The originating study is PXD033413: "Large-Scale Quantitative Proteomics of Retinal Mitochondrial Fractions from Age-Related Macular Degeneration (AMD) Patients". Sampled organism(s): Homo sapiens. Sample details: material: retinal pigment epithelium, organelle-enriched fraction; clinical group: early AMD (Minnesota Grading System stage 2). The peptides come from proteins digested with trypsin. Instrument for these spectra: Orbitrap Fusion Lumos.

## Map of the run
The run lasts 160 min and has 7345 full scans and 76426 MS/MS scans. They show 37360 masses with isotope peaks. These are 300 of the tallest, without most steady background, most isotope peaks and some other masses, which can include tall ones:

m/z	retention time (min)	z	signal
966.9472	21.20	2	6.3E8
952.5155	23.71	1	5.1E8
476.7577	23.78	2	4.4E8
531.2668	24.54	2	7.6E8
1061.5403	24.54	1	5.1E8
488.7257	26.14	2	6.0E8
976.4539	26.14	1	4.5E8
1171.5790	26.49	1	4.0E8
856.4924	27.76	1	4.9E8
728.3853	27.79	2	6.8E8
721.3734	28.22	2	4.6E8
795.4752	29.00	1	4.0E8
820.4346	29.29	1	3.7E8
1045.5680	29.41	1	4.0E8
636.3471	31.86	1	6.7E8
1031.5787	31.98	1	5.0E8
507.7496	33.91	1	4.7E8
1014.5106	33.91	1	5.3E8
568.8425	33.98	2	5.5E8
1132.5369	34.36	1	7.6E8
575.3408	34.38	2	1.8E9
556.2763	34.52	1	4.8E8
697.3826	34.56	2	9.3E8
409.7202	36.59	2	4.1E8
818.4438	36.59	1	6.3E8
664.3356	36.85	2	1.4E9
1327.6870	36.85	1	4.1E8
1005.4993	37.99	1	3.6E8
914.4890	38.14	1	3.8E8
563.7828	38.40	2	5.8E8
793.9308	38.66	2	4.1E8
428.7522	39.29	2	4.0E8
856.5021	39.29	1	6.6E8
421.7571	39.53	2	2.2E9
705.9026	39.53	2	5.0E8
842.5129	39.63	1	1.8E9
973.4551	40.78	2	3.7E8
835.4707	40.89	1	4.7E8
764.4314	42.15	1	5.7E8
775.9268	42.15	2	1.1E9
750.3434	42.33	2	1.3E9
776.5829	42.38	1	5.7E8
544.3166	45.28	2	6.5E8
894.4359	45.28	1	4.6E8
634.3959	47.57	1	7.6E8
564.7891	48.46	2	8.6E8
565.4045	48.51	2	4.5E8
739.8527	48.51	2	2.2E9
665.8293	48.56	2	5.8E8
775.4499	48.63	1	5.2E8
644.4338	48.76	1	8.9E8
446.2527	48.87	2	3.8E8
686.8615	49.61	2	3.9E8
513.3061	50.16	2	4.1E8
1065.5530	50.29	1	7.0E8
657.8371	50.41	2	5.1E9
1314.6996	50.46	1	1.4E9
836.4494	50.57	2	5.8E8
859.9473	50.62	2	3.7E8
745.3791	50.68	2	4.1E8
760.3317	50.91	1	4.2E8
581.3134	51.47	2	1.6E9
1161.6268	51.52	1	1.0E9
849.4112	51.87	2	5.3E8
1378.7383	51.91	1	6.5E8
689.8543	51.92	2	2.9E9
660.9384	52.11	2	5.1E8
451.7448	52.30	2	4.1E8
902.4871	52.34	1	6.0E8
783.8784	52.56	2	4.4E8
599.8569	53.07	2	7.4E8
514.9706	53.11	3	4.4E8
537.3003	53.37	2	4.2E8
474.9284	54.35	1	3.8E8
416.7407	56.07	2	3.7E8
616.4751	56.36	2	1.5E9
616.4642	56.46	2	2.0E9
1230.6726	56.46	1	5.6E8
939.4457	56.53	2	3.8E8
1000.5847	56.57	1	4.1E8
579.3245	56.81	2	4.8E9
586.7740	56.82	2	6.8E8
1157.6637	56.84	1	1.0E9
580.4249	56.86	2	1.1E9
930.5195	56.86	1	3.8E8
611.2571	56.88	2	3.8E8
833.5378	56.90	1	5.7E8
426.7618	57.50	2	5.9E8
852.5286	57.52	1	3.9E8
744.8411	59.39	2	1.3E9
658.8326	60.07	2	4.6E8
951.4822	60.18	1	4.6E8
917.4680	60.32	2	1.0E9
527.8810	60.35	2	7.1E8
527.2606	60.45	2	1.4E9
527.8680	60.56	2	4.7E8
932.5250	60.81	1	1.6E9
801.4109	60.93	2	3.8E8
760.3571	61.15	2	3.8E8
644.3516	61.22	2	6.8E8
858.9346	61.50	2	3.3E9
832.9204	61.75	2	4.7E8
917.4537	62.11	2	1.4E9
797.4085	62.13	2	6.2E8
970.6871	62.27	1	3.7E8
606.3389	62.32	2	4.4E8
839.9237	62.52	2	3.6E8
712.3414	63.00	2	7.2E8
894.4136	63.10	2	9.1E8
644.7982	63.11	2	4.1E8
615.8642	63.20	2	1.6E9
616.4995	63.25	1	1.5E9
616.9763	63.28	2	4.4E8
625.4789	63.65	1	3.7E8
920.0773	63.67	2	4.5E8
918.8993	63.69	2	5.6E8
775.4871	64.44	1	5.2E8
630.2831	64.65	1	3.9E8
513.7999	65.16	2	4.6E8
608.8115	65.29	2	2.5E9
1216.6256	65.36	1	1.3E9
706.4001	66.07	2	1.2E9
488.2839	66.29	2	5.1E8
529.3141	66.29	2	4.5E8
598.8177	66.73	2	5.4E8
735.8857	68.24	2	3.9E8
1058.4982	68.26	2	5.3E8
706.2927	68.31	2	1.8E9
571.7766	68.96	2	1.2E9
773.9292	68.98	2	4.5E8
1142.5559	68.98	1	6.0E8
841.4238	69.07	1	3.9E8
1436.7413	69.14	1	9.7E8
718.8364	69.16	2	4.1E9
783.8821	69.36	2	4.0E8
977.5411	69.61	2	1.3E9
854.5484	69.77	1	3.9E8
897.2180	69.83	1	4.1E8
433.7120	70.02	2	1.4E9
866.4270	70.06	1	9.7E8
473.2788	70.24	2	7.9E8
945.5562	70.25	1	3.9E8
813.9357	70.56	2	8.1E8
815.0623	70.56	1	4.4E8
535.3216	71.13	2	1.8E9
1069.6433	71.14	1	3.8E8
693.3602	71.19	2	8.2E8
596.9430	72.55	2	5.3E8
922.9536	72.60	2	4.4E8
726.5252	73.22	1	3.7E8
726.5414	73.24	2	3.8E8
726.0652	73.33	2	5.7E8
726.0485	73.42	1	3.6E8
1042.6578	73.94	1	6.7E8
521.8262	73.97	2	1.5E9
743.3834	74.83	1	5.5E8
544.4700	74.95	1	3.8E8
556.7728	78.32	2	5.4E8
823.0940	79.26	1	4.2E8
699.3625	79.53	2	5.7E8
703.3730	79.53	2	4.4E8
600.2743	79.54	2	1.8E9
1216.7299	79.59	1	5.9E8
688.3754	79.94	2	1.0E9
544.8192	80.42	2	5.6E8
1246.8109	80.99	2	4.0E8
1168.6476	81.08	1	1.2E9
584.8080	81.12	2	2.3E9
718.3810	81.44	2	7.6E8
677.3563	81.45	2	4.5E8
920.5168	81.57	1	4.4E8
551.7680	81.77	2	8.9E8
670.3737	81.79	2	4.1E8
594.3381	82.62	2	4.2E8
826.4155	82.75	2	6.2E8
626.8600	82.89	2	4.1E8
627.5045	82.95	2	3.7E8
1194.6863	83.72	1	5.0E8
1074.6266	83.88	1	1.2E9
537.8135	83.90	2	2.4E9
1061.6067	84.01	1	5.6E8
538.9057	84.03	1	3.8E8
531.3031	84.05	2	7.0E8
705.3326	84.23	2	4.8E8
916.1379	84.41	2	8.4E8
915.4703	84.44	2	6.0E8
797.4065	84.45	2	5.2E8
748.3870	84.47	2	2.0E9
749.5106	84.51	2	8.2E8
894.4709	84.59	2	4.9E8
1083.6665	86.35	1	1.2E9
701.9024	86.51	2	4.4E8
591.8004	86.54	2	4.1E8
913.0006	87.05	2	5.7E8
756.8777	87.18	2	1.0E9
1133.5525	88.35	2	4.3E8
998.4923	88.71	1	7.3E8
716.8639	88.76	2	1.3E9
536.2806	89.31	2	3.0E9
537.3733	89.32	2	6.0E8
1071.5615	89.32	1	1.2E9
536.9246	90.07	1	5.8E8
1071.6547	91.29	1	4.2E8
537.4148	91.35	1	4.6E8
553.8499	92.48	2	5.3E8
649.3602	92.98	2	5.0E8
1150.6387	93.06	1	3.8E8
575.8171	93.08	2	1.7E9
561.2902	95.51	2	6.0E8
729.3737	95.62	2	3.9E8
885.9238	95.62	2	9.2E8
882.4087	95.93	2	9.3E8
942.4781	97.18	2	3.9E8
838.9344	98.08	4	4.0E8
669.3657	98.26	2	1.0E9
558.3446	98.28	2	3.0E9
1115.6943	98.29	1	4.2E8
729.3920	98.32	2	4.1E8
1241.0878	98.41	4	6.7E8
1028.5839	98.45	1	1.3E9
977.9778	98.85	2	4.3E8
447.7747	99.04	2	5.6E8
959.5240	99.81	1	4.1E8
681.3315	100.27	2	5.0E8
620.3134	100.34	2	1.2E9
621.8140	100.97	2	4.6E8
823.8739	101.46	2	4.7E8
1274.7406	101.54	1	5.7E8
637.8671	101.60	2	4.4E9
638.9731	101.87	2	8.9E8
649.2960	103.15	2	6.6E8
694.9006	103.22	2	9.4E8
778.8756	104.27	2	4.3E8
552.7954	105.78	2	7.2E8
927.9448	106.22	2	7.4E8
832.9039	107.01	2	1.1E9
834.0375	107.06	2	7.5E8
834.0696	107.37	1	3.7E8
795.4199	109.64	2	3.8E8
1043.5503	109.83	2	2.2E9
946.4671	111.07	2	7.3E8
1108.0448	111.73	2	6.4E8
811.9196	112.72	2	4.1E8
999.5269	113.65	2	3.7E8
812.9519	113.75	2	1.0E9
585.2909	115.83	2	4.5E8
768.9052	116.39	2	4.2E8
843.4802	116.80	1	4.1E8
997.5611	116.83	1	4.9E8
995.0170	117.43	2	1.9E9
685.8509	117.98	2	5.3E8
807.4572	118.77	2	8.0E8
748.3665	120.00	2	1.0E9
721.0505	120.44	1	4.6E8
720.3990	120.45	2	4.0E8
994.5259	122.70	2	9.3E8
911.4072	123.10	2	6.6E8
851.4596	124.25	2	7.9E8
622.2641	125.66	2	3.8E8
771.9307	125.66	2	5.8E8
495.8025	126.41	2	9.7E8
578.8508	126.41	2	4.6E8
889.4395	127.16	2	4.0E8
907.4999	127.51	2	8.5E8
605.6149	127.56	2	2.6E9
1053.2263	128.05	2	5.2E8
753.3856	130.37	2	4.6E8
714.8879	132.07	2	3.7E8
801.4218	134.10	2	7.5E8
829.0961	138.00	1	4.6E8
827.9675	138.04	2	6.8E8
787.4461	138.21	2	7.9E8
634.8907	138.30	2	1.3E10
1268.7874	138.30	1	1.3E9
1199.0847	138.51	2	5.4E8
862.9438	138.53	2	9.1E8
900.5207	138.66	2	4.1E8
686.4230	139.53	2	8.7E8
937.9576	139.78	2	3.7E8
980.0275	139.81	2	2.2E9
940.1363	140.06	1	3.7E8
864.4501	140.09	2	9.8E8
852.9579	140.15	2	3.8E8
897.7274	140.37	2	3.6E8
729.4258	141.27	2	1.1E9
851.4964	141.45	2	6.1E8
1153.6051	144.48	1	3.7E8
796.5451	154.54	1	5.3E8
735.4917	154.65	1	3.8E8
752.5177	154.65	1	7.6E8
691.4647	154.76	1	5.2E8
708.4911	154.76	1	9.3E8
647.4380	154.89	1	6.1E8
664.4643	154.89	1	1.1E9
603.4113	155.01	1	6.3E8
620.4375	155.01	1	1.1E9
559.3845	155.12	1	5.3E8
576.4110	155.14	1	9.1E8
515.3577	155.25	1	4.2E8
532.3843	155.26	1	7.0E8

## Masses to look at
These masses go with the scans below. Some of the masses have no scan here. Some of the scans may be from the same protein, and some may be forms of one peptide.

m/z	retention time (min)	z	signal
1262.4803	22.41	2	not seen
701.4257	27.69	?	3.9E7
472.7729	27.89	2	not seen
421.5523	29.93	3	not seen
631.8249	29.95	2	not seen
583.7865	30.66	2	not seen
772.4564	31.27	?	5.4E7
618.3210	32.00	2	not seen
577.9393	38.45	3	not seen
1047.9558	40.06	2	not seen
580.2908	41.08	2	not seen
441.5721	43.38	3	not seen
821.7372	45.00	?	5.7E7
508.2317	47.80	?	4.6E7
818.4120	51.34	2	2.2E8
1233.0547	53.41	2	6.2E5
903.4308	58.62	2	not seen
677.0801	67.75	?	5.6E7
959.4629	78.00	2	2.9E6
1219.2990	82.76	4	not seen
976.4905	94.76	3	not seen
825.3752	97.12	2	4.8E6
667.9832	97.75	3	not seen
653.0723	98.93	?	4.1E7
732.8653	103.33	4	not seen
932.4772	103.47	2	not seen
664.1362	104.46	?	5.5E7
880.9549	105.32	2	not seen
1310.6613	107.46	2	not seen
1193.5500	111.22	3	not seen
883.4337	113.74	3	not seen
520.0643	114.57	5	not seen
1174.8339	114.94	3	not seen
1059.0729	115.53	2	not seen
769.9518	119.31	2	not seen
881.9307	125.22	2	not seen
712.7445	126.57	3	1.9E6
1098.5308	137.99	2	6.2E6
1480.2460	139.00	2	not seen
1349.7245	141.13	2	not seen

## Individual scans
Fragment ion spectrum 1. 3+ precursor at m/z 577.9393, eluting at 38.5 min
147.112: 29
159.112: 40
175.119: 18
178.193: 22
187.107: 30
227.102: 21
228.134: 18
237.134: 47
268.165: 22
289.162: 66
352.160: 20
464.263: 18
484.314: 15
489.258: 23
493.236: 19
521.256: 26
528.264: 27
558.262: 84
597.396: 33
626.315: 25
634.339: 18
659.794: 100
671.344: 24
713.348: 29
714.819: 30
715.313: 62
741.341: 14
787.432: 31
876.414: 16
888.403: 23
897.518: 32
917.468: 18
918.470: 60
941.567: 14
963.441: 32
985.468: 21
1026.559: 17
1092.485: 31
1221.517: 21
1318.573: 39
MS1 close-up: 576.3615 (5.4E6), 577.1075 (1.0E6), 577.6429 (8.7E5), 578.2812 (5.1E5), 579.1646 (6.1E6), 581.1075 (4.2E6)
Ion assignments:
- y1, 175.12
- y3, 489.26
- y4, 626.32
- y5, 713.35
- y6, 876.41
- y7, 963.44
- y8, 1092.49
- y9, 1221.52
- y10, 1318.57
- y10^2, 659.79
- b2, 187.11
- b12^2, 715.31
- y11-18^2, 714.82
- b3-18, 268.17
- a2, 159.11
- int PE, 227.10
- int VQ, 228.13
Candidate peptides:
1. VSVQPEESYSHWQR (confidence 99%)
From: Sulfite oxidase, mitochondrial (SUOX, P51687)

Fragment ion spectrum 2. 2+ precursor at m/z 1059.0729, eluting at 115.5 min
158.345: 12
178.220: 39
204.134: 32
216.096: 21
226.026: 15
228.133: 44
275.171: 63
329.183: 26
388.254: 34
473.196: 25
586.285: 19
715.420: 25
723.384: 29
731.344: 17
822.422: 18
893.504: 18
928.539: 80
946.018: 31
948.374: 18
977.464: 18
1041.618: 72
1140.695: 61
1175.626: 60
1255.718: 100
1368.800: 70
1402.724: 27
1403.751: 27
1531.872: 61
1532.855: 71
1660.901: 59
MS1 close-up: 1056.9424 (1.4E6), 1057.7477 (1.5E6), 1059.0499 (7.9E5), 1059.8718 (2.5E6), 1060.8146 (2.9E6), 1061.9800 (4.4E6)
Ion assignments:
- y2, 204.13
- y3, 275.17
- y4, 388.25
- y7, 715.42
- y9, 928.54
- y10, 1041.62
- y11, 1140.70
- y12, 1255.72
- y13, 1368.80
- y14, 1531.87
- y15, 1660.90
- b2, 228.13
- b3, 329.18
- b5, 586.29
- b8, 977.46
- b12, 1402.72
- b6-18, 731.34
- int NT, 216.10
- int NTQE, 473.20
Candidate peptides:
1. INTQEYLDVLGRPMVLAGK (confidence 99%)
From: Voltage-dependent calcium channel subunit alpha-2/delta-2 (CACNA2D2, Q9NY47)

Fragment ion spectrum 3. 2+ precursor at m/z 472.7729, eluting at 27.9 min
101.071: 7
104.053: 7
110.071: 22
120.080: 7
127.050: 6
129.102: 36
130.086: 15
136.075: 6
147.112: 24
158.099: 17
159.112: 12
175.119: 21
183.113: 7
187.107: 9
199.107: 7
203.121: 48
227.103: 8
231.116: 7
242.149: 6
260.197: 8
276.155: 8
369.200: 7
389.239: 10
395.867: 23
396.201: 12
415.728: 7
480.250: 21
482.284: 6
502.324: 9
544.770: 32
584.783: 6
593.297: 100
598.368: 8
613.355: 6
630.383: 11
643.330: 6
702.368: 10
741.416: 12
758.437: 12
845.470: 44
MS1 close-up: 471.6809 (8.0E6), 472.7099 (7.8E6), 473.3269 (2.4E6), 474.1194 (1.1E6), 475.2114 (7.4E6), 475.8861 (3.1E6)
Ion assignments:
- y1, 147.11
- y2, 276.16
- y3, 389.24
- y4, 502.32
- y5, 630.38
- y6, 758.44
- y7, 845.47
- b2, 187.11
- y1-18, 129.10
- y1-17, 130.09
- y5-17, 613.36
- y6-17, 741.42
- a2, 159.11
- imm. Q, 101.07
Candidate peptides:
1. VSQQILEK (confidence 99%)
From: Complex I assembly factor ACAD9, mitochondrial (ACAD9, Q9H845)

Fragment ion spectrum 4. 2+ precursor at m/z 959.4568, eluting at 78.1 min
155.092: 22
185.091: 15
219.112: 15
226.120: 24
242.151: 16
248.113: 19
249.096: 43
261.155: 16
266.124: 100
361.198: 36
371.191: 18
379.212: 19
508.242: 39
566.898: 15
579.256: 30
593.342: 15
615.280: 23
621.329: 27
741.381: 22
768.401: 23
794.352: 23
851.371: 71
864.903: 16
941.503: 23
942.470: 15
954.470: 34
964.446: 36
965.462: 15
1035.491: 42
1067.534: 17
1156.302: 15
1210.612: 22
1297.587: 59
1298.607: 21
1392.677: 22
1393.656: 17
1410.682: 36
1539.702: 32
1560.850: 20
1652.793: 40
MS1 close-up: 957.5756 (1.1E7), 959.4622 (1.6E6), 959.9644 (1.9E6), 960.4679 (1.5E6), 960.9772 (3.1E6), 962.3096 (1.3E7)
Ion assignments:
- y2, 261.16
- y5, 579.26
- y7, 794.35
- y8, 851.37
- y9, 964.45
- y10, 1035.49
- y12, 1297.59
- y14, 1539.70
- y15, 1652.79
- b2, 266.12
- b3, 379.21
- b4, 508.24
- b5, 621.33
- b6, 768.40
- b8, 954.47
- b9, 1067.53
- b13, 1410.68
- b2-18, 248.11
- b2-17, 249.10
- b3-18, 361.20
- b13-18, 1392.68
- b13-17, 1393.66
- a5, 593.34
- int QL, 242.15
- int QLE, 371.19
Candidate peptides:
1. HQLEIFDALGSQAC[Carbamidomethyl]SNK (confidence 99%)
From: Microtubule-actin cross-linking factor 1, isoforms 1/2/3/4/5 (MACF1, Q9UPN3)

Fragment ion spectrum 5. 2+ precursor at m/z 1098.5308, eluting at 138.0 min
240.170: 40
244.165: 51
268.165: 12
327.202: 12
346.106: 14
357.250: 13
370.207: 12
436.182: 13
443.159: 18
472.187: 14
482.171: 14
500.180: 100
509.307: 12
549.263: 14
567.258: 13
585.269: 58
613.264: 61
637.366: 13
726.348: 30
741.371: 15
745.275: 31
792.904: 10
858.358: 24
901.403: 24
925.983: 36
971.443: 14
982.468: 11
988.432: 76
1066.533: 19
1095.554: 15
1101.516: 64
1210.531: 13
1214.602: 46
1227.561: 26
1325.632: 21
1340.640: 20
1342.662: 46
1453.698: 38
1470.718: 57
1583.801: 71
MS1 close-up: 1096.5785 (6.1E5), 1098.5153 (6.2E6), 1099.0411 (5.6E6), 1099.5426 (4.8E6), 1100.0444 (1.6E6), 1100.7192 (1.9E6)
Ion assignments:
- y2, 244.17
- y3, 357.25
- y6, 741.37
- y7, 901.40
- y8, 988.43
- y9, 1101.52
- y10, 1214.60
- y11, 1342.66
- y12, 1470.72
- y13, 1583.80
- y16^2, 925.98
- b3, 346.11
- b4, 443.16
- b5, 500.18
- b6, 613.26
- b7, 726.35
- b9, 982.47
- b10, 1095.55
- y11-17, 1325.63
- y12-17, 1453.70
- b5-64, 436.18
- b5-18, 482.17
- b6-64, 549.26
- a5, 472.19
- a6, 585.27
- precursor-64^2, 1066.53
- int PGI, 268.17
- int IQQ, 370.21
- int PGIIQ, 509.31
- int PGIIQQ, 637.37
Candidate peptides:
1. [Gln->pyro-Glu]-QM[Oxidation]SPGIIQQLLSC[Carbamidomethyl]SC[Carbamidomethyl]HLPK (confidence 99%)
From: Zinc transporter ZIP12 (SLC39A12, Q504Y0)

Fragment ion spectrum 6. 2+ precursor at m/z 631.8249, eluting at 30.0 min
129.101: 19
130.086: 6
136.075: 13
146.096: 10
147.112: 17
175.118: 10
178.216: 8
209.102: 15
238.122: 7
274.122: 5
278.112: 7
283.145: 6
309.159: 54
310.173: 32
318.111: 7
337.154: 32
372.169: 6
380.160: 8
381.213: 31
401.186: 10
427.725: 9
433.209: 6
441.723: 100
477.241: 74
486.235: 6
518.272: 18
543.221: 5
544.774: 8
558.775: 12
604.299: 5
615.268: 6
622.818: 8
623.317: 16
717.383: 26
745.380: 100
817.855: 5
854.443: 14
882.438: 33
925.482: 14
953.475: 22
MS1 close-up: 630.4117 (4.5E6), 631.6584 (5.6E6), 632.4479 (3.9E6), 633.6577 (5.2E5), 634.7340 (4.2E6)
Ion assignments:
- y1, 147.11
- y2, 310.17
- y3, 381.21
- y4, 518.27
- b6, 745.38
- b7, 882.44
- b7^2, 441.72
- b8, 953.48
- b8^2, 477.24
- b9^2, 558.78
- y1-18, 129.10
- y1-17, 130.09
- b5-17, 615.27
- b7-17^2, 433.21
- a6, 717.38
- a7, 854.44
- a8, 925.48
- precursor-18^2, 622.82
- precursor-17^2, 623.32
- int HA, 209.10
- int HAY, 372.17
- imm. Y, 136.08
Candidate peptides:
1. RC[Carbamidomethyl]FPAIHAYK (confidence 90%)
From: Choline transporter-like protein 2 (SLC44A2, Q8IWA5)

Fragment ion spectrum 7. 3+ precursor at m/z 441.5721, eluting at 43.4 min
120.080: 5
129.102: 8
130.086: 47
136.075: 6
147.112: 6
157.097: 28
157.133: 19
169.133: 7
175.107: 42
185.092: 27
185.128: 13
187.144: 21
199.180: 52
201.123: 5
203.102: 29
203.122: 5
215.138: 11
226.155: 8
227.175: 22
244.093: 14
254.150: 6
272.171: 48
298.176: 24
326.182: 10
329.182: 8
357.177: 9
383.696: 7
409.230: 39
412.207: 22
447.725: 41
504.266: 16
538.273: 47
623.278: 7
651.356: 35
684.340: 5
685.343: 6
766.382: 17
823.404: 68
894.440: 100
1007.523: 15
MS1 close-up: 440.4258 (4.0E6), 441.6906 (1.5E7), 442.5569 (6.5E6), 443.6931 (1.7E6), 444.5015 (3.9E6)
Ion assignments:
- y2, 272.17
- y3, 409.23
- y4, 538.27
- y5, 651.36
- y5^2, 326.18
- y6, 766.38
- y6^2, 383.70
- y7, 823.40
- y7^2, 412.21
- y8, 894.44
- y8^2, 447.73
- y9, 1007.52
- y9^2, 504.27
- b2, 203.10
- b2-18, 185.09
- b3-18, 298.18
- a2, 175.11
- int LA-28, 157.13
- int LA, 185.13
- int TL-28, 187.14
- int LL-28, 199.18
- int TL, 215.14
- int LL, 227.18
- int AGD, 244.09
- int LAGD, 357.18
Candidate peptides:
1. TTLLAGDIEHPR (confidence 99%)
From: Prolow-density lipoprotein receptor-related protein 1 (LRP1, Q07954)

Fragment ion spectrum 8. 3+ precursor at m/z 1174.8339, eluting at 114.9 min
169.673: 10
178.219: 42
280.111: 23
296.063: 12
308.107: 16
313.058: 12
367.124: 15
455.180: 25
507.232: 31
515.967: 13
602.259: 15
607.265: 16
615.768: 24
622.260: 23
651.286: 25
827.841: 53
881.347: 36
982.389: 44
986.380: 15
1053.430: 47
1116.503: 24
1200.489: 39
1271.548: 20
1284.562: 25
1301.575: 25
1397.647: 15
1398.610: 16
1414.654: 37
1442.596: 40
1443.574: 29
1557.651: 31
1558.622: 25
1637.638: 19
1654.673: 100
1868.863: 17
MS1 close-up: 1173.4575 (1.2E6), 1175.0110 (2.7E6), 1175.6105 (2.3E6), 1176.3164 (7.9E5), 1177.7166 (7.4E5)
Ion assignments:
- y4, 507.23
- y5, 622.26
- y8, 881.35
- y9, 982.39
- y10, 1053.43
- y11, 1200.49
- y12, 1271.55
- y14, 1442.60
- y15, 1557.65
- y16, 1654.67
- y16^2, 827.84
- b10, 1116.50
- b11^2, 615.77
- b12, 1301.58
- b12^2, 651.29
- b13, 1414.65
- b16, 1868.86
- y16-17, 1637.64
- b9-17, 986.38
- b11-17^2, 607.27
- b12-17, 1284.56
- b13-17, 1397.65
- int C[Carbamidomethyl]F-28, 280.11
- int C[Carbamidomethyl]F, 308.11
- int PN[Deamidated]GNAF, 602.26
Candidate peptides:
1. QTFTGHESDINAIC[Carbamidomethyl]FFPN[Deamidated]GNAFATGSDDATC[Carbamidomethyl]R (confidence 35%)
From: Guanine nucleotide-binding protein G(I)/G(S)/G(T) subunit beta-1 (GNB1, P62873), if the peptide is right

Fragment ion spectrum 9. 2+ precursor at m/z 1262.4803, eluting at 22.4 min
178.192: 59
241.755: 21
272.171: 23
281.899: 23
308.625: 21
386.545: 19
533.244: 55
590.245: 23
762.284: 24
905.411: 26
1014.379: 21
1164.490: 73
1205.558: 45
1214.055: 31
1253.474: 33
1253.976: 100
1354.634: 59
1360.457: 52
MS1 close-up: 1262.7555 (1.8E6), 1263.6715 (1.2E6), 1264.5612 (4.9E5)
Ion assignments:
- y2, 272.17
- y4, 533.24
- y7, 905.41
- y10, 1164.49
- b4, 590.25
- b6, 762.28
- b8, 1014.38
- b11, 1360.46
- precursor-18^2, 1253.47
- precursor-17^2, 1253.98
Candidate peptides:
1. WKC[Carbamidomethyl]DGDHDC[Carbamidomethyl]ADGSDEKDC[Carbamidomethyl]TPR (confidence 90%)
From: Prolow-density lipoprotein receptor-related protein 1 (LRP1, Q07954)

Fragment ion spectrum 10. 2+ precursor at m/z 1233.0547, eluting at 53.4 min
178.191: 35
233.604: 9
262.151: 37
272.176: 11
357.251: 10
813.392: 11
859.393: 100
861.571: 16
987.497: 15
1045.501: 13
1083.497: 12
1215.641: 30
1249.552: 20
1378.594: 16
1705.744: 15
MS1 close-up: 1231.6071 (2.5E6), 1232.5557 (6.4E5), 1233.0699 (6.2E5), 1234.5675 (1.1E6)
Ion assignments:
- y2, 262.15
- y8, 859.39
- y9, 987.50
- y11, 1249.55
- y12, 1378.59
- y15, 1705.74
- y19^2, 1083.50
- b7-18, 813.39
- a2, 272.18
Candidate peptides:
1. WIEETTAQQEMMKPGQAEDSR (confidence 90%)
From: Microtubule-actin cross-linking factor 1, isoforms 1/2/3/4/5 (MACF1, Q9UPN3)

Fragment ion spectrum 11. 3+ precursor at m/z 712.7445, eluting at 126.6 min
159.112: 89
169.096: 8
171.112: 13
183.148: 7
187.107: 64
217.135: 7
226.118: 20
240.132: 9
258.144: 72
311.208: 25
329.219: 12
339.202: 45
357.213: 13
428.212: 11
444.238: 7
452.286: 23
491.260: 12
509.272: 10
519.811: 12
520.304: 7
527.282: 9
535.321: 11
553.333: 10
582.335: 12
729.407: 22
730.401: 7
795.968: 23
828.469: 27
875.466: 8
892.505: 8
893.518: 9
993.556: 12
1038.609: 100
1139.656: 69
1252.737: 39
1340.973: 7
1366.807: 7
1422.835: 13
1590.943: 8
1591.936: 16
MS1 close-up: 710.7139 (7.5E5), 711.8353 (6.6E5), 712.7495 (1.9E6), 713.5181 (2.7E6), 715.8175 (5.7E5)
Ion assignments:
- y3^2, 159.11
- y7, 828.47
- b3, 339.20
- b4, 452.29
- y2-17, 187.11
- a3, 311.21
Candidate peptides:
1. QLPILAVKC[Carbamidomethyl]TLADIWPLGK (confidence 60%)
From: Tudor domain-containing protein 6 (TDRD6, O60522), if the peptide is right

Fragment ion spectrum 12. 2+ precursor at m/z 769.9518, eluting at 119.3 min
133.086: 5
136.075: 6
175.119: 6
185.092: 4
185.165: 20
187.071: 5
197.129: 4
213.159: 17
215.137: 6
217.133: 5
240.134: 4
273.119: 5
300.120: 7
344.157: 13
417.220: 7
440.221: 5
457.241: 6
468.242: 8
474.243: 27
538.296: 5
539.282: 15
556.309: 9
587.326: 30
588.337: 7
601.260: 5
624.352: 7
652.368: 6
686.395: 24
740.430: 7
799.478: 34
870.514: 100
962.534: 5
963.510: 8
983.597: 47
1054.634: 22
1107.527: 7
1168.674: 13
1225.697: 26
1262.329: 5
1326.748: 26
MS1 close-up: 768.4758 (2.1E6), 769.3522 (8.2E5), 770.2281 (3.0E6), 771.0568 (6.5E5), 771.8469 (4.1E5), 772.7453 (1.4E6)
Ion assignments:
- y1, 175.12
- y5, 417.22
- y6, 474.24
- y7, 587.33
- y8, 686.40
- y9, 799.48
- y10, 870.51
- y11, 983.60
- y12, 1054.63
- y13, 1168.67
- y14, 1225.70
- y15, 1326.75
- b2, 213.16
- b6, 556.31
- b8, 740.43
- b5-17, 468.24
- b6-18, 538.30
- b6-17, 539.28
- b7-17, 652.37
- a2, 185.17
- int LT-18, 197.13
- int LT, 215.14
- int TGN, 273.12
- int TGNA, 344.16
Candidate peptides:
1. VLTGNAIALVLGGGGAR (confidence 99%)
From: Patatin-like phospholipase domain-containing protein 7 (PNPLA7, Q6ZV29)

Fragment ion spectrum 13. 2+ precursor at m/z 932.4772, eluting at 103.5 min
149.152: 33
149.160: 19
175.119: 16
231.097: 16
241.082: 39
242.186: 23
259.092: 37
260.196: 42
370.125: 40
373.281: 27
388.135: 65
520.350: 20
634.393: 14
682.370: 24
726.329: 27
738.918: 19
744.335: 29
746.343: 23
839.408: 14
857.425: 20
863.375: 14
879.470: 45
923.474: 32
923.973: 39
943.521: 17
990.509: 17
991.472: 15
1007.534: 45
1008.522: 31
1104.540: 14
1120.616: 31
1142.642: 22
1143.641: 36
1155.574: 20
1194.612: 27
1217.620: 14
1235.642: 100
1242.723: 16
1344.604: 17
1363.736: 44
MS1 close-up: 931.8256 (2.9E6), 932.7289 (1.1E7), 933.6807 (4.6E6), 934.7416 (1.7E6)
Ion assignments:
- y2, 260.20
- y3, 373.28
- y4, 520.35
- y5, 634.39
- y7, 879.47
- y8, 1007.53
- y9, 1120.62
- y10, 1235.64
- y11, 1363.74
- y11^2, 682.37
- y12^2, 738.92
- b2, 259.09
- b3, 388.14
- b6, 744.34
- b7, 857.43
- b11, 1344.60
- b12^2, 746.34
- y2-18, 242.19
- y8-17, 990.51
- y10-18, 1217.62
- b2-18, 241.08
- b3-18, 370.13
- b6-18, 726.33
- b7-18, 839.41
- a2, 231.10
- precursor-18^2, 923.47
- precursor-17^2, 923.97
Candidate peptides:
1. EEELKDIQNMNFLLK (confidence 99%)
From: Kinectin (KTN1, Q86UP2)

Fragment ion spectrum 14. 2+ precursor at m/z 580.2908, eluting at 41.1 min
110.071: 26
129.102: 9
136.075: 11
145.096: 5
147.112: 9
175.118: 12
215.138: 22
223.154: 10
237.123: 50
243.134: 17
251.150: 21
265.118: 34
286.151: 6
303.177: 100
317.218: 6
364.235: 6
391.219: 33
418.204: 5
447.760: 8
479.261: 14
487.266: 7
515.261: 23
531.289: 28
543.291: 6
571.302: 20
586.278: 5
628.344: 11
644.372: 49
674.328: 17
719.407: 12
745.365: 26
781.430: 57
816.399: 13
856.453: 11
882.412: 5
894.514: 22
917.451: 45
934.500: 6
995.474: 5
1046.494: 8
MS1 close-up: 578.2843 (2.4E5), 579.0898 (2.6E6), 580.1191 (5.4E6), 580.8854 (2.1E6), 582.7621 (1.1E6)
Ion assignments:
- y1, 175.12
- y5, 543.29
- y6, 674.33
- y7, 745.37
- y8, 816.40
- y9, 917.45
- y10, 1046.49
- b2, 243.13
- a2, 215.14
Candidate peptides:
1. IETAAMD[Dehydrated]GTLR (confidence 65%)
2. IETAAMDGT[Dehydrated]LR (confidence 20%)
The peaks do not settle the modification site.
From: Prolow-density lipoprotein receptor-related protein 1 (LRP1, Q07954)

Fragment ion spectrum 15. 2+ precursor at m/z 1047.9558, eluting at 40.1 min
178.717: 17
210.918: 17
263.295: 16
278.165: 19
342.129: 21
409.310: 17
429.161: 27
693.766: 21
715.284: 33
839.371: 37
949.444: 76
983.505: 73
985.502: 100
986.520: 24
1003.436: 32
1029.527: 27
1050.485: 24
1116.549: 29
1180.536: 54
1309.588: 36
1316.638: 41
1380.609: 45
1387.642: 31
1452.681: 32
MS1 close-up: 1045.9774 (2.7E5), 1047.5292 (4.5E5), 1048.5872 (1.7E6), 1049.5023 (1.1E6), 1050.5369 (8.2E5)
Ion assignments:
- y8, 839.37
- y11, 1180.54
- y12, 1309.59
- y13, 1380.61
- b4, 429.16
- b7, 715.28
- y10-64, 985.50
- y11-64, 1116.55
- int PED, 342.13
Candidate peptides:
1. SPEDSQAAEMPIGSM[Oxidation]TASNR (confidence 90%)
From: Zinc transporter ZIP12 (SLC39A12, Q504Y0)

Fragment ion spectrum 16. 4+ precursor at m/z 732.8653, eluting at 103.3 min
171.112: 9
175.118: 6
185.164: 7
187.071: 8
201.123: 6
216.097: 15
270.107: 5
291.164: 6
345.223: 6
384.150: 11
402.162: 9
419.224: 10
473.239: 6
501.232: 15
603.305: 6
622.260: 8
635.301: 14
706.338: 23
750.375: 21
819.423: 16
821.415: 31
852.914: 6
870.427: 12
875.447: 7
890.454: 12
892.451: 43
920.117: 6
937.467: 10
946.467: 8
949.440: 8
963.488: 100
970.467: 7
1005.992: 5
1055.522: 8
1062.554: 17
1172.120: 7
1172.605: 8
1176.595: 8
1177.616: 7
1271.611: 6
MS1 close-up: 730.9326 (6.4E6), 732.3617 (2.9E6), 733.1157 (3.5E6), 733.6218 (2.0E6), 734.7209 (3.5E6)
Ion assignments:
- y3, 291.16
- y4, 419.22
- y6, 635.30
- y7, 706.34
- y8, 819.42
- y9, 890.45
- y22^2, 1172.12
- y26^3, 920.12
- b2, 171.11
- b18^2, 946.47
- b20^2, 1055.52
- b12-18, 1271.61
- b18-18^2, 937.47
- int TDQG, 402.16
Candidate peptides:
1. VANDN[Deamidated]APEHALRPGFLSTFALATDQGSK (confidence 20%)
2. VAN[Deamidated]DNAPEHALRPGFLSTFALATDQGSK (confidence 20%)
The peaks do not settle the modification site.
From: Ragulator complex protein LAMTOR3 (LAMTOR3, Q9UHA4), if the peptide is right

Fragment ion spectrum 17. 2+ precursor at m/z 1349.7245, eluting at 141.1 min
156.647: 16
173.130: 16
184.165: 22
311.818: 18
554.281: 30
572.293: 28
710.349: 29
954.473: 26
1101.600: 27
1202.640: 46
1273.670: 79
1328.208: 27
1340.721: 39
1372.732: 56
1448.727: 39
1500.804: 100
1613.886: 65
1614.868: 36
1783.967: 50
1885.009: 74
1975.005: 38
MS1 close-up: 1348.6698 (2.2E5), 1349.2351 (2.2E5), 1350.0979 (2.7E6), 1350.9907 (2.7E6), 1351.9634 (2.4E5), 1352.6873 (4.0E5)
Ion assignments:
- y9, 1101.60
- y10, 1202.64
- y11, 1273.67
- y12, 1372.73
- y13, 1500.80
- y14, 1613.89
- y16, 1783.97
- y17, 1885.01
- b5, 572.29
- b5-18, 554.28
- b9-18, 954.47
- a2, 173.13
- precursor-18^2, 1340.72
Candidate peptides:
1. TVEELLETGLIQVATKEEELNAIR (confidence 90%)
From: Kinectin (KTN1, Q86UP2)

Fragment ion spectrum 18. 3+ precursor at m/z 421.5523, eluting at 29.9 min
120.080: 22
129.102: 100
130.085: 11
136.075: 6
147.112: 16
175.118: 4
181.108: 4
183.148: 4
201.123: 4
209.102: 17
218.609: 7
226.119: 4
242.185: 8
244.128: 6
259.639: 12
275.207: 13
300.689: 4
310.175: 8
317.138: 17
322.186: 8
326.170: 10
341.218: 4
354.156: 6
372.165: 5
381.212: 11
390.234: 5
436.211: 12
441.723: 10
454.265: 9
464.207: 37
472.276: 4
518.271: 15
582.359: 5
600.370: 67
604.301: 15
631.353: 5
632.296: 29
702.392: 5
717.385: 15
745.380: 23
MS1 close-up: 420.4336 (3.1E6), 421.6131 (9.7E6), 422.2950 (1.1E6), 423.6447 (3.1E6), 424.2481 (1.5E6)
Same neutral mass as scan 6, at another charge and at about the same time. The peaks in common include that scan's b6, b7^2, y1, y2, y3 and y4.
Ion assignments:
- y1, 147.11
- y2, 310.18
- y3, 381.21
- y4, 518.27
- y4^2, 259.64
- y5, 631.35
- y6, 702.39
- b2, 317.14
- b3, 464.21
- b5, 632.30
- b6, 745.38
- b7^2, 441.72
- y1-18, 129.10
- y1-17, 130.09
- a3, 436.21
- a5, 604.30
- a6, 717.39
- int HA-28, 181.11
- int HA, 209.10
- int AIH, 322.19
- int HAY, 372.17
- imm. F, 120.08
- imm. Y, 136.08
Candidate peptides:
1. RC[Carbamidomethyl]FPAIHAYK (confidence 99%)
From: Choline transporter-like protein 2 (SLC44A2, Q8IWA5)

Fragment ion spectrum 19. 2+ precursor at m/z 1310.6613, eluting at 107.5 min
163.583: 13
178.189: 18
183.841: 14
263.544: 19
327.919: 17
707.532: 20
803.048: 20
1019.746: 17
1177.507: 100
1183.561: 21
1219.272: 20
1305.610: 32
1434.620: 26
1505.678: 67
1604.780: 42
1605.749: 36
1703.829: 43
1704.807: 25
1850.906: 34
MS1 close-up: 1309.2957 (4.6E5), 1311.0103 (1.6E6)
Ion assignments:
- y10, 1177.51
- y11, 1305.61
- y12, 1434.62
- y13, 1505.68
- y14, 1604.78
- y15, 1703.83
- y16, 1850.91
Candidate peptides:
1. LTNTNLLFVVAEKPLC[Carbamidomethyl]SQC[Carbamidomethyl]EAGR (confidence 90%)
From: Voltage-dependent calcium channel subunit alpha-2/delta-2 (CACNA2D2, Q9NY47)

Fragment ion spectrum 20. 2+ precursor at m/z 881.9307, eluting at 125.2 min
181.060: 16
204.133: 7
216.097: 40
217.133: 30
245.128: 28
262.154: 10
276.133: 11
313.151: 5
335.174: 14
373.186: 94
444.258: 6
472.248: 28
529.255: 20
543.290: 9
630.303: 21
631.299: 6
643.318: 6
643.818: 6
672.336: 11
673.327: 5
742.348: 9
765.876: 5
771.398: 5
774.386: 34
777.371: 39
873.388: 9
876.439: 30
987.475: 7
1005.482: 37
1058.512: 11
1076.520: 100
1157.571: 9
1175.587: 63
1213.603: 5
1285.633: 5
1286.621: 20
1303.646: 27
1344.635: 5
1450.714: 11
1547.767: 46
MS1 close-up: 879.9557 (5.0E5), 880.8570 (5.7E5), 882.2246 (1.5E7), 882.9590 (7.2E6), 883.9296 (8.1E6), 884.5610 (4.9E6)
Ion assignments: nothing assigned
Candidate peptides: unassigned

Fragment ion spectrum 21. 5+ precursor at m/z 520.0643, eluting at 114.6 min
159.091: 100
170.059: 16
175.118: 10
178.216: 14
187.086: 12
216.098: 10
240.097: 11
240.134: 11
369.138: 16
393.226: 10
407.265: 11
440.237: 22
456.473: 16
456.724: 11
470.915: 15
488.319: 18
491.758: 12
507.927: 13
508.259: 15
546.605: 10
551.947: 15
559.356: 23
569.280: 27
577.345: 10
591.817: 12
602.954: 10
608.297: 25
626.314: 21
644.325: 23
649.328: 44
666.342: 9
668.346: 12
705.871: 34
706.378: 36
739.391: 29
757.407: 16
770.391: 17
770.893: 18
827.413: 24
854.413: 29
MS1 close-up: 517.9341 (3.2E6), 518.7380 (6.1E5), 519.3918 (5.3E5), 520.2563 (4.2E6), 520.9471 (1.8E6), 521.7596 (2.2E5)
Ion assignments:
- y1, 175.12
- y3, 440.24
- y4, 569.28
- y5, 668.35
- y6, 739.39
- y7, 854.41
- y8^2, 491.76
- y10^2, 591.82
- y11^2, 649.33
- y12^2, 705.87
- y12^3, 470.92
- y13^2, 770.39
- y14^2, 827.41
- y14^3, 551.95
- b6, 644.33
- b7, 757.41
- b2-18, 240.13
- b6-18, 626.31
- imm. W, 159.09
- y12^2 13C, 706.38
- y13^2 13C, 770.89
Candidate peptides:
1. EKEISGLWNELDSLKDAVEHQR (confidence 99%)
From: Kinectin (KTN1, Q86UP2)

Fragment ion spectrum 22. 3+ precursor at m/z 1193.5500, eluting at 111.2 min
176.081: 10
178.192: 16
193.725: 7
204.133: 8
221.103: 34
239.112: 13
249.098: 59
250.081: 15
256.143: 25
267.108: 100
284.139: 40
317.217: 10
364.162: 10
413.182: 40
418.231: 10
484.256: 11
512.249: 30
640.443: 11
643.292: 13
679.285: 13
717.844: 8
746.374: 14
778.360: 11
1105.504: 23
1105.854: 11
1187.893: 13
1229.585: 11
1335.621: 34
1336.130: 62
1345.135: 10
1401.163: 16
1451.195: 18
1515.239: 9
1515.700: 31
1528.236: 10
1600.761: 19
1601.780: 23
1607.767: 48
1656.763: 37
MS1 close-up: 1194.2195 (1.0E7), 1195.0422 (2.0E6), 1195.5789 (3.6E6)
Ion assignments:
- y4, 418.23
- y7, 746.37
- y14, 1600.76
- y20^2, 1229.59
- y22^2, 1335.62
- y23^2, 1401.16
- y27^2, 1656.76
- b2, 267.11
- b3, 364.16
- b5, 679.29
- b6, 778.36
- b2-18, 249.10
- a2, 239.11
- precursor-17^3, 1187.89
- int PW-28, 256.14
- int PW, 284.14
- int PWE, 413.18
- int PWEV, 512.25
- int PWEVM, 643.29
- y22^2 13C, 1336.13
Candidate peptides:
1. EHPWEVMPDLYFYRDPEEIEKEEQAAAEK (confidence 90%)
From: Small ribosomal subunit protein uS2 (RPSA, P08865) (or a close relative)

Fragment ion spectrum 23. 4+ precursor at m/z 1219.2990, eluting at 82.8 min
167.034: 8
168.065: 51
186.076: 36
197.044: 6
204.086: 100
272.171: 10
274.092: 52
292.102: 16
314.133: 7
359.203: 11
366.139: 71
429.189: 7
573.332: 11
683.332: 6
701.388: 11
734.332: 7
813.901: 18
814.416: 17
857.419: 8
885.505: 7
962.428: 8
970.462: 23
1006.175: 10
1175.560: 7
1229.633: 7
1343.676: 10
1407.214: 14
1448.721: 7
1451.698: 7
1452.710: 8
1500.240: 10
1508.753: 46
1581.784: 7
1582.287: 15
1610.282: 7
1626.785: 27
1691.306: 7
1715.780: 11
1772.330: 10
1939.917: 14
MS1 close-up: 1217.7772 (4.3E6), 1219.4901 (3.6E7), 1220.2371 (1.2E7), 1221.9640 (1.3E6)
Ion assignments: nothing assigned
Candidate peptides: unassigned

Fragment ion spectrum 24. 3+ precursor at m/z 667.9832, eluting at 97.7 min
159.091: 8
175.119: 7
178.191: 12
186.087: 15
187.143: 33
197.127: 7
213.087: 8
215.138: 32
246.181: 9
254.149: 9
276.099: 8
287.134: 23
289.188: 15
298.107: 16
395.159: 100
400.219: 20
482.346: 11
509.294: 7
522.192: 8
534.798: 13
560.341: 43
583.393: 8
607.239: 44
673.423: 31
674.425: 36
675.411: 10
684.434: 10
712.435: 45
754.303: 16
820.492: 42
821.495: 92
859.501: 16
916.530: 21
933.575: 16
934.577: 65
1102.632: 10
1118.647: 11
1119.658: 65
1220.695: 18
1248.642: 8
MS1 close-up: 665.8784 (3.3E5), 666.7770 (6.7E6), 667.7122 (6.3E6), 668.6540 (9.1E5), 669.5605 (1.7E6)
Ion assignments: nothing assigned
Candidate peptides: unknown
Several fragments fit a peptide of similar m/z: LTGQLFLGGSIVK, charge 2, m/z 666.90; its peaks: b2 215.14, y2 246.18, b4 400.22, y6 560.34, y7 673.42, y8 820.49, y9 933.58

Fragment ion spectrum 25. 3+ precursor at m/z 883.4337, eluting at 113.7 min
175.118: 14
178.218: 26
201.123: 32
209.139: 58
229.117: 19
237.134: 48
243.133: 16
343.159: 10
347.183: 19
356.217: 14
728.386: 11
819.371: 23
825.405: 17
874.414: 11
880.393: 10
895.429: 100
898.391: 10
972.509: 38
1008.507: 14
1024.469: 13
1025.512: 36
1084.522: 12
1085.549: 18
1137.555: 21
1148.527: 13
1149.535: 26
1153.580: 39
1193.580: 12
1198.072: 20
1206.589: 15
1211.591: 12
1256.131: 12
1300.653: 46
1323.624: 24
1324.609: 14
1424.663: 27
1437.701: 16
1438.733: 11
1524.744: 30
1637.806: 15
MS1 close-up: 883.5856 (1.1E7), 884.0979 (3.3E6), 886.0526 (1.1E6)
Ion assignments:
- y1, 175.12
- y7, 825.41
- y9, 1025.51
- y10, 1153.58
- y11, 1300.65
- y12, 1437.70
- y13, 1524.74
- y14, 1637.81
- y21^2, 1206.59
- y22^2, 1256.13
- b2, 237.13
- b8, 898.39
- b11, 1211.59
- b20^2, 1137.56
- y9-17, 1008.51
- y21-17^2, 1198.07
- b3-18, 347.18
- b8-18, 880.39
- b11-18, 1193.58
- a2, 209.14
- int SI, 201.12
Candidate peptides:
1. HVQETTDSILSHFQSLSYSLAER (confidence 99%)
From: Microtubule-actin cross-linking factor 1, isoforms 1/2/3/4/5 (MACF1, Q9UPN3)

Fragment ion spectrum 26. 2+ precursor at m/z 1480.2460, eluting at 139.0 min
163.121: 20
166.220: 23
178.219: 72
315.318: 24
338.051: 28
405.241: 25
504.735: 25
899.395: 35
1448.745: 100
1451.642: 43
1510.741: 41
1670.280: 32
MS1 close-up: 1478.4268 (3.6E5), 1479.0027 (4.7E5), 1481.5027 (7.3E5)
Ion assignments:
- y12, 1448.75
- b13, 1510.74
Candidate peptides:
1. MSSFVRQIDFALDWVEVEAGRAIYR picked at isotope +1 (confidence 60%)
From: Patatin-like phospholipase domain-containing protein 7 (PNPLA7, Q6ZV29), if the peptide is right

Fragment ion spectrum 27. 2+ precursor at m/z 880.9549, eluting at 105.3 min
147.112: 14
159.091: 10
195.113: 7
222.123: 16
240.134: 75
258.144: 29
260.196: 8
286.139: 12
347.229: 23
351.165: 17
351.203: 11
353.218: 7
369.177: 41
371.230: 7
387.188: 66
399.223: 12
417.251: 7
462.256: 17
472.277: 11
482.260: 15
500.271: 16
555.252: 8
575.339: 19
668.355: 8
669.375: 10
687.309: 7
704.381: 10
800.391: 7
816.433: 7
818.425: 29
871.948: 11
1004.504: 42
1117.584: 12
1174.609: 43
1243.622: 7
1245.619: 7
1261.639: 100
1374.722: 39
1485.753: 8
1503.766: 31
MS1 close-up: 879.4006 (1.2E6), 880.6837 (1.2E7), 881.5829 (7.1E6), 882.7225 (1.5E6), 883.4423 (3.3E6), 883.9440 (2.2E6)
Ion assignments:
- y1, 147.11
- y2, 260.20
- y3, 347.23
- y4, 462.26
- y5, 575.34
- y6, 704.38
- y7, 818.43
- y8, 1004.50
- y9, 1117.58
- y10, 1174.61
- y11, 1261.64
- y12, 1374.72
- y13, 1503.77
- y14^2, 816.43
- b2, 258.14
- b3, 387.19
- b4, 500.27
- y11-18, 1243.62
- y13-18, 1485.75
- b2-18, 240.13
- b3-18, 369.18
- b4-18, 482.26
- a4, 472.28
- precursor-18^2, 871.95
- int KEI-18, 353.22
- int KEI, 371.23
- imm. W, 159.09
Candidate peptides:
1. EKEISGLWNELDSLK (confidence 99%)
From: Kinectin (KTN1, Q86UP2)

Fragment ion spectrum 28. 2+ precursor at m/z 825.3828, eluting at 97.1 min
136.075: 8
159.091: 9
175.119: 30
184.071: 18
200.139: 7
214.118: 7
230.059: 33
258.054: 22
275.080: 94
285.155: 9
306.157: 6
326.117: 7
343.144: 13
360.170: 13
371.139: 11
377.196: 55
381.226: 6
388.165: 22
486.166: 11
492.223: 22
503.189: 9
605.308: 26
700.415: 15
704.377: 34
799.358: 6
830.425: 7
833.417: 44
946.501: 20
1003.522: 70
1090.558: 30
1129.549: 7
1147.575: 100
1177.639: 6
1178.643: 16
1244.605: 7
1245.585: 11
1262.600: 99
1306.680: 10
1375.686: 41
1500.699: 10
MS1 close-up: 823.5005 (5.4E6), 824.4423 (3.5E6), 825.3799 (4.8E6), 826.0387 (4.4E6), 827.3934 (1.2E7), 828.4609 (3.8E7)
Ion assignments:
- y1, 175.12
- y2, 306.16
- y3, 377.20
- y4, 492.22
- y5, 605.31
- y6, 704.38
- y7, 833.42
- y8, 946.50
- y9, 1003.52
- y10, 1090.56
- y11, 1147.58
- y12, 1262.60
- y13, 1375.69
- b2, 275.08
- b3, 388.17
- b4, 503.19
- y12-17, 1245.59
- b2-17, 258.05
- b3-17, 371.14
- b4-17, 486.17
- a3, 360.17
Candidate peptides:
1. C[Carbamidomethyl]NLDGSGLEVIDAMR (confidence 99%)
From: Prolow-density lipoprotein receptor-related protein 1 (LRP1, Q07954)

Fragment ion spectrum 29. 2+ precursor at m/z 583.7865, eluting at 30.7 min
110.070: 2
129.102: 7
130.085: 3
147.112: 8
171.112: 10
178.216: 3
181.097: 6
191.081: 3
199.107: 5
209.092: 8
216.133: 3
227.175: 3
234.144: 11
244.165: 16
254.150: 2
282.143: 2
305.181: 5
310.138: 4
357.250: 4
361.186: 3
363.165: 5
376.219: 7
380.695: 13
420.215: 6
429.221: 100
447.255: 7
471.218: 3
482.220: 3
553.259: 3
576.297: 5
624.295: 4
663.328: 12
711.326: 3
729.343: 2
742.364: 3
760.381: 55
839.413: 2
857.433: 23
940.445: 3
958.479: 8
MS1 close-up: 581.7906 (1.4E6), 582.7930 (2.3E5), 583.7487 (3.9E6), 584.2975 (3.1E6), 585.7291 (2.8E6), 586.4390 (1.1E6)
Ion assignments:
- y1, 147.11
- y2, 234.14
- y3, 305.18
- y4, 376.22
- y5, 447.26
- y6, 576.30
- y7, 663.33
- y8, 760.38
- y8^2, 380.70
- y9, 857.43
- y9^2, 429.22
- y10, 958.48
- b2, 209.09
- b3, 310.14
- y1-18, 129.10
- y1-17, 130.09
- y2-18, 216.13
- y8-18, 742.36
- y9-18^2, 420.22
- b2-18, 191.08
- a2, 181.10
- a3, 282.14
- int PT-28, 171.11
- int PT, 199.11
- int PPSEA, 482.22
- int PPSEAA, 553.26
Candidate peptides:
1. [Gln->pyro-Glu]-QPTPPSEAAASK (confidence 99%)
From: Kinectin (KTN1, Q86UP2)

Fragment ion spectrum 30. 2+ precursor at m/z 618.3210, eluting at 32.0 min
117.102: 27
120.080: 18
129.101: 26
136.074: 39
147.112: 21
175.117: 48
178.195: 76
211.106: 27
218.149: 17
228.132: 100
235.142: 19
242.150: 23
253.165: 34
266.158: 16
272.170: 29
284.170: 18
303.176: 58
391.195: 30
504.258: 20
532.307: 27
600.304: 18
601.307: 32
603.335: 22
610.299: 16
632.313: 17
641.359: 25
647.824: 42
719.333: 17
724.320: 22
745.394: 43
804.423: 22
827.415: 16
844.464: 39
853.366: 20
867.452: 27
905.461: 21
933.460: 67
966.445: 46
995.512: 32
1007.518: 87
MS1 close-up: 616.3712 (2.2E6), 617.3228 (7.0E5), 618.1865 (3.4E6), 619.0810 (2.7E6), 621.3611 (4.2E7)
Ion assignments:
- y1, 175.12
- y2, 303.18
- y5, 724.32
- y6, 853.37
- y7, 966.45
- b5, 641.36
- b6, 804.42
- b7, 933.46
- b2-17, 253.17
- a7, 905.46
- imm. Y, 136.07
Candidate peptides:
1. LRLEEYEQR (confidence 99%)
From: Microtubule-actin cross-linking factor 1, isoforms 1/2/3/4/5 (MACF1, Q9UPN3)

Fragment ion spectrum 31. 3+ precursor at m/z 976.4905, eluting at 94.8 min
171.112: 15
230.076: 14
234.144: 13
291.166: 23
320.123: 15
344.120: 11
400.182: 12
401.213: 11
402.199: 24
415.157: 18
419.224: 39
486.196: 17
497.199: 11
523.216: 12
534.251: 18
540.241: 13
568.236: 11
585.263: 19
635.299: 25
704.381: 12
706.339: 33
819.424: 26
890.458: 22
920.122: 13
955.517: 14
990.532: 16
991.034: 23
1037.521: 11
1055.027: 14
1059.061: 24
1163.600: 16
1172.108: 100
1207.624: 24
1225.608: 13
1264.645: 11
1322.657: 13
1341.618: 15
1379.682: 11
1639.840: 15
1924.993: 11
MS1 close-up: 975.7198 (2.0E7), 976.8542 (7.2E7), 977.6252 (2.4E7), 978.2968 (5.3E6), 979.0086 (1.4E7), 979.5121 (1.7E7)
Ion assignments:
- y2, 234.14
- y3, 291.17
- y4, 419.22
- y5, 534.25
- y6, 635.30
- y7, 706.34
- y8, 819.42
- y9, 890.46
- y10, 1037.52
- y12, 1225.61
- y16, 1639.84
- y19^2, 990.53
- y20^2, 1059.06
- y22^2, 1172.11
- y23^2, 1207.62
- y24^2, 1264.65
- b2, 171.11
- b4, 400.18
- b6, 585.26
- b20^2, 1055.03
- y4-18, 401.21
- y4-17, 402.20
- y22-17^2, 1163.60
- b5-17, 497.20
- b6-17, 568.24
- int ND, 230.08
- int NDN, 344.12
- int ANDN, 415.16
- int PEHALR, 704.38
- y19^2 13C, 991.03
Candidate peptides:
1. VANDNAPEHALRPGFLSTFALATDQGSK (confidence 99%)
From: Ragulator complex protein LAMTOR3 (LAMTOR3, Q9UHA4)

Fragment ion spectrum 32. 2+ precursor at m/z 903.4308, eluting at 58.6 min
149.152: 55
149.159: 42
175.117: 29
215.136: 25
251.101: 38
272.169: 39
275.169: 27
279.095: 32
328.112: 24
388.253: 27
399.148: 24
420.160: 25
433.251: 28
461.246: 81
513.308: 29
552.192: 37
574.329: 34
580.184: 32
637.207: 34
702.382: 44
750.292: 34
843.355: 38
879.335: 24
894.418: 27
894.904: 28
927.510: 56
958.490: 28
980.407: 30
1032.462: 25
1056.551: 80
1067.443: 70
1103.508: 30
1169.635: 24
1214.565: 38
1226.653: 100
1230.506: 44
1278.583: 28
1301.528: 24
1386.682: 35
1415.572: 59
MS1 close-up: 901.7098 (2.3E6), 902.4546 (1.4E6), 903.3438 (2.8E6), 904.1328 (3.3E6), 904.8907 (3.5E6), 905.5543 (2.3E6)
Ion assignments:
- y1, 175.12
- y2, 272.17
- y5, 513.31
- y9, 927.51
- y10, 1056.55
- y11, 1169.64
- y12, 1226.65
- y13, 1386.68
- b4, 420.16
- b5, 580.18
- b6, 637.21
- b7, 750.29
- b8, 879.34
- a5, 552.19
- precursor-18^2, 894.42
- precursor-17^2, 894.90
Candidate peptides:
1. GQD[Dehydrated]HC[Carbamidomethyl]GIESEVVAGIPR (confidence 85%)
From: Cathepsin B (CTSB, P07858)

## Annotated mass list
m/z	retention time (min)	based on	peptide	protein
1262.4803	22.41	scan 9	WKC[Carbamidomethyl]DGDHDC[Carbamidomethyl]ADGSDEKDC[Carbamidomethyl]TPR	LRP1
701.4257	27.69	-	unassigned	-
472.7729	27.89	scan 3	VSQQILEK	ACAD9
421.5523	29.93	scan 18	RC[Carbamidomethyl]FPAIHAYK	SLC44A2
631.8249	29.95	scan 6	RC[Carbamidomethyl]FPAIHAYK	SLC44A2
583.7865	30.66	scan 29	[Gln->pyro-Glu]-QPTPPSEAAASK	KTN1
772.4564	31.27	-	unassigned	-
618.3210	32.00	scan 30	LRLEEYEQR	MACF1
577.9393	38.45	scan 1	VSVQPEESYSHWQR	SUOX
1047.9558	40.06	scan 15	SPEDSQAAEMPIGSM[Oxidation]TASNR	SLC39A12
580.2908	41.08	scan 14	IETAAMD[Dehydrated]GTLR (site uncertain)	LRP1
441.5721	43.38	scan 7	TTLLAGDIEHPR	LRP1
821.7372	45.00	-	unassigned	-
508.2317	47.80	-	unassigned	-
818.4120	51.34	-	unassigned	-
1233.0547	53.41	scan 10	WIEETTAQQEMMKPGQAEDSR	MACF1
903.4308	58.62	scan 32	GQD[Dehydrated]HC[Carbamidomethyl]GIESEVVAGIPR	CTSB
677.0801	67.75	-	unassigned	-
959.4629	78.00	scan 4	HQLEIFDALGSQAC[Carbamidomethyl]SNK	MACF1
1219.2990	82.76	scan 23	unassigned	-
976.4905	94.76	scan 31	VANDNAPEHALRPGFLSTFALATDQGSK	LAMTOR3
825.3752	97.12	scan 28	C[Carbamidomethyl]NLDGSGLEVIDAMR	LRP1
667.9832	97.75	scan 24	unassigned	-
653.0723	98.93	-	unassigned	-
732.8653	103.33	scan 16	VANDN[Deamidated]APEHALRPGFLSTFALATDQGSK (only a guess)	LAMTOR3, if the peptide is right
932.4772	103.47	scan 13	EEELKDIQNMNFLLK	KTN1
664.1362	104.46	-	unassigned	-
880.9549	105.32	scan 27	EKEISGLWNELDSLK	KTN1
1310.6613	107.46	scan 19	LTNTNLLFVVAEKPLC[Carbamidomethyl]SQC[Carbamidomethyl]EAGR	CACNA2D2
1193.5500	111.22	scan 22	EHPWEVMPDLYFYRDPEEIEKEEQAAAEK	RPSA (or a close relative)
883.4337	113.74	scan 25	HVQETTDSILSHFQSLSYSLAER	MACF1
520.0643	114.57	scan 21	EKEISGLWNELDSLKDAVEHQR	KTN1
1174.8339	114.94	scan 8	QTFTGHESDINAIC[Carbamidomethyl]FFPN[Deamidated]GNAFATGSDDATC[Carbamidomethyl]R (only a guess)	GNB1, if the peptide is right
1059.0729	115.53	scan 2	INTQEYLDVLGRPMVLAGK	CACNA2D2
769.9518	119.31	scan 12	VLTGNAIALVLGGGGAR	PNPLA7
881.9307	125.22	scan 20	unassigned	-
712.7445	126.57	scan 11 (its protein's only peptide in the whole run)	QLPILAVKC[Carbamidomethyl]TLADIWPLGK (uncertain)	TDRD6, if the peptide is right (rests on one peptide)
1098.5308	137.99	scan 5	[Gln->pyro-Glu]-QM[Oxidation]SPGIIQQLLSC[Carbamidomethyl]SC[Carbamidomethyl]HLPK	SLC39A12
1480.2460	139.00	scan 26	MSSFVRQIDFALDWVEVEAGRAIYR picked at isotope +1 (uncertain)	PNPLA7, if the peptide is right
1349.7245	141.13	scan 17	TVEELLETGLIQVATKEEELNAIR	KTN1

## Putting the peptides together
- Scans 2 and 19: 2 peptides of Voltage-dependent calcium channel subunit alpha-2/delta-2 (CACNA2D2, Q9NY47). These scans cover residues 460-478 and 1047-1069 of its 1150 residues.
- Scans 4, 10, 25 and 30: 4 peptides of Microtubule-actin cross-linking factor 1, isoforms 1/2/3/4/5 (MACF1, Q9UPN3). These scans cover residues 1058-1066, 1290-1310, 4081-4103 and 5036-5052 of its 7388 residues.
- Scans 5 and 15: 2 peptides of Zinc transporter ZIP12 (SLC39A12, Q504Y0). These scans cover residues 335-353 and 513-532 of its 691 residues.
- Scans 7, 9, 14 and 28: 4 peptides of Prolow-density lipoprotein receptor-related protein 1 (LRP1, Q07954). These scans cover residues 1379-1390, 1769-1783, 3592-3612 and 4026-4036 of its 4544 residues.
- Scans 13, 17, 21, 27 and 29: 5 peptides of Kinectin (KTN1, Q86UP2). These scans cover residues 151-162, 634-648, 746-769 and 1005-1026 of its 1357 residues.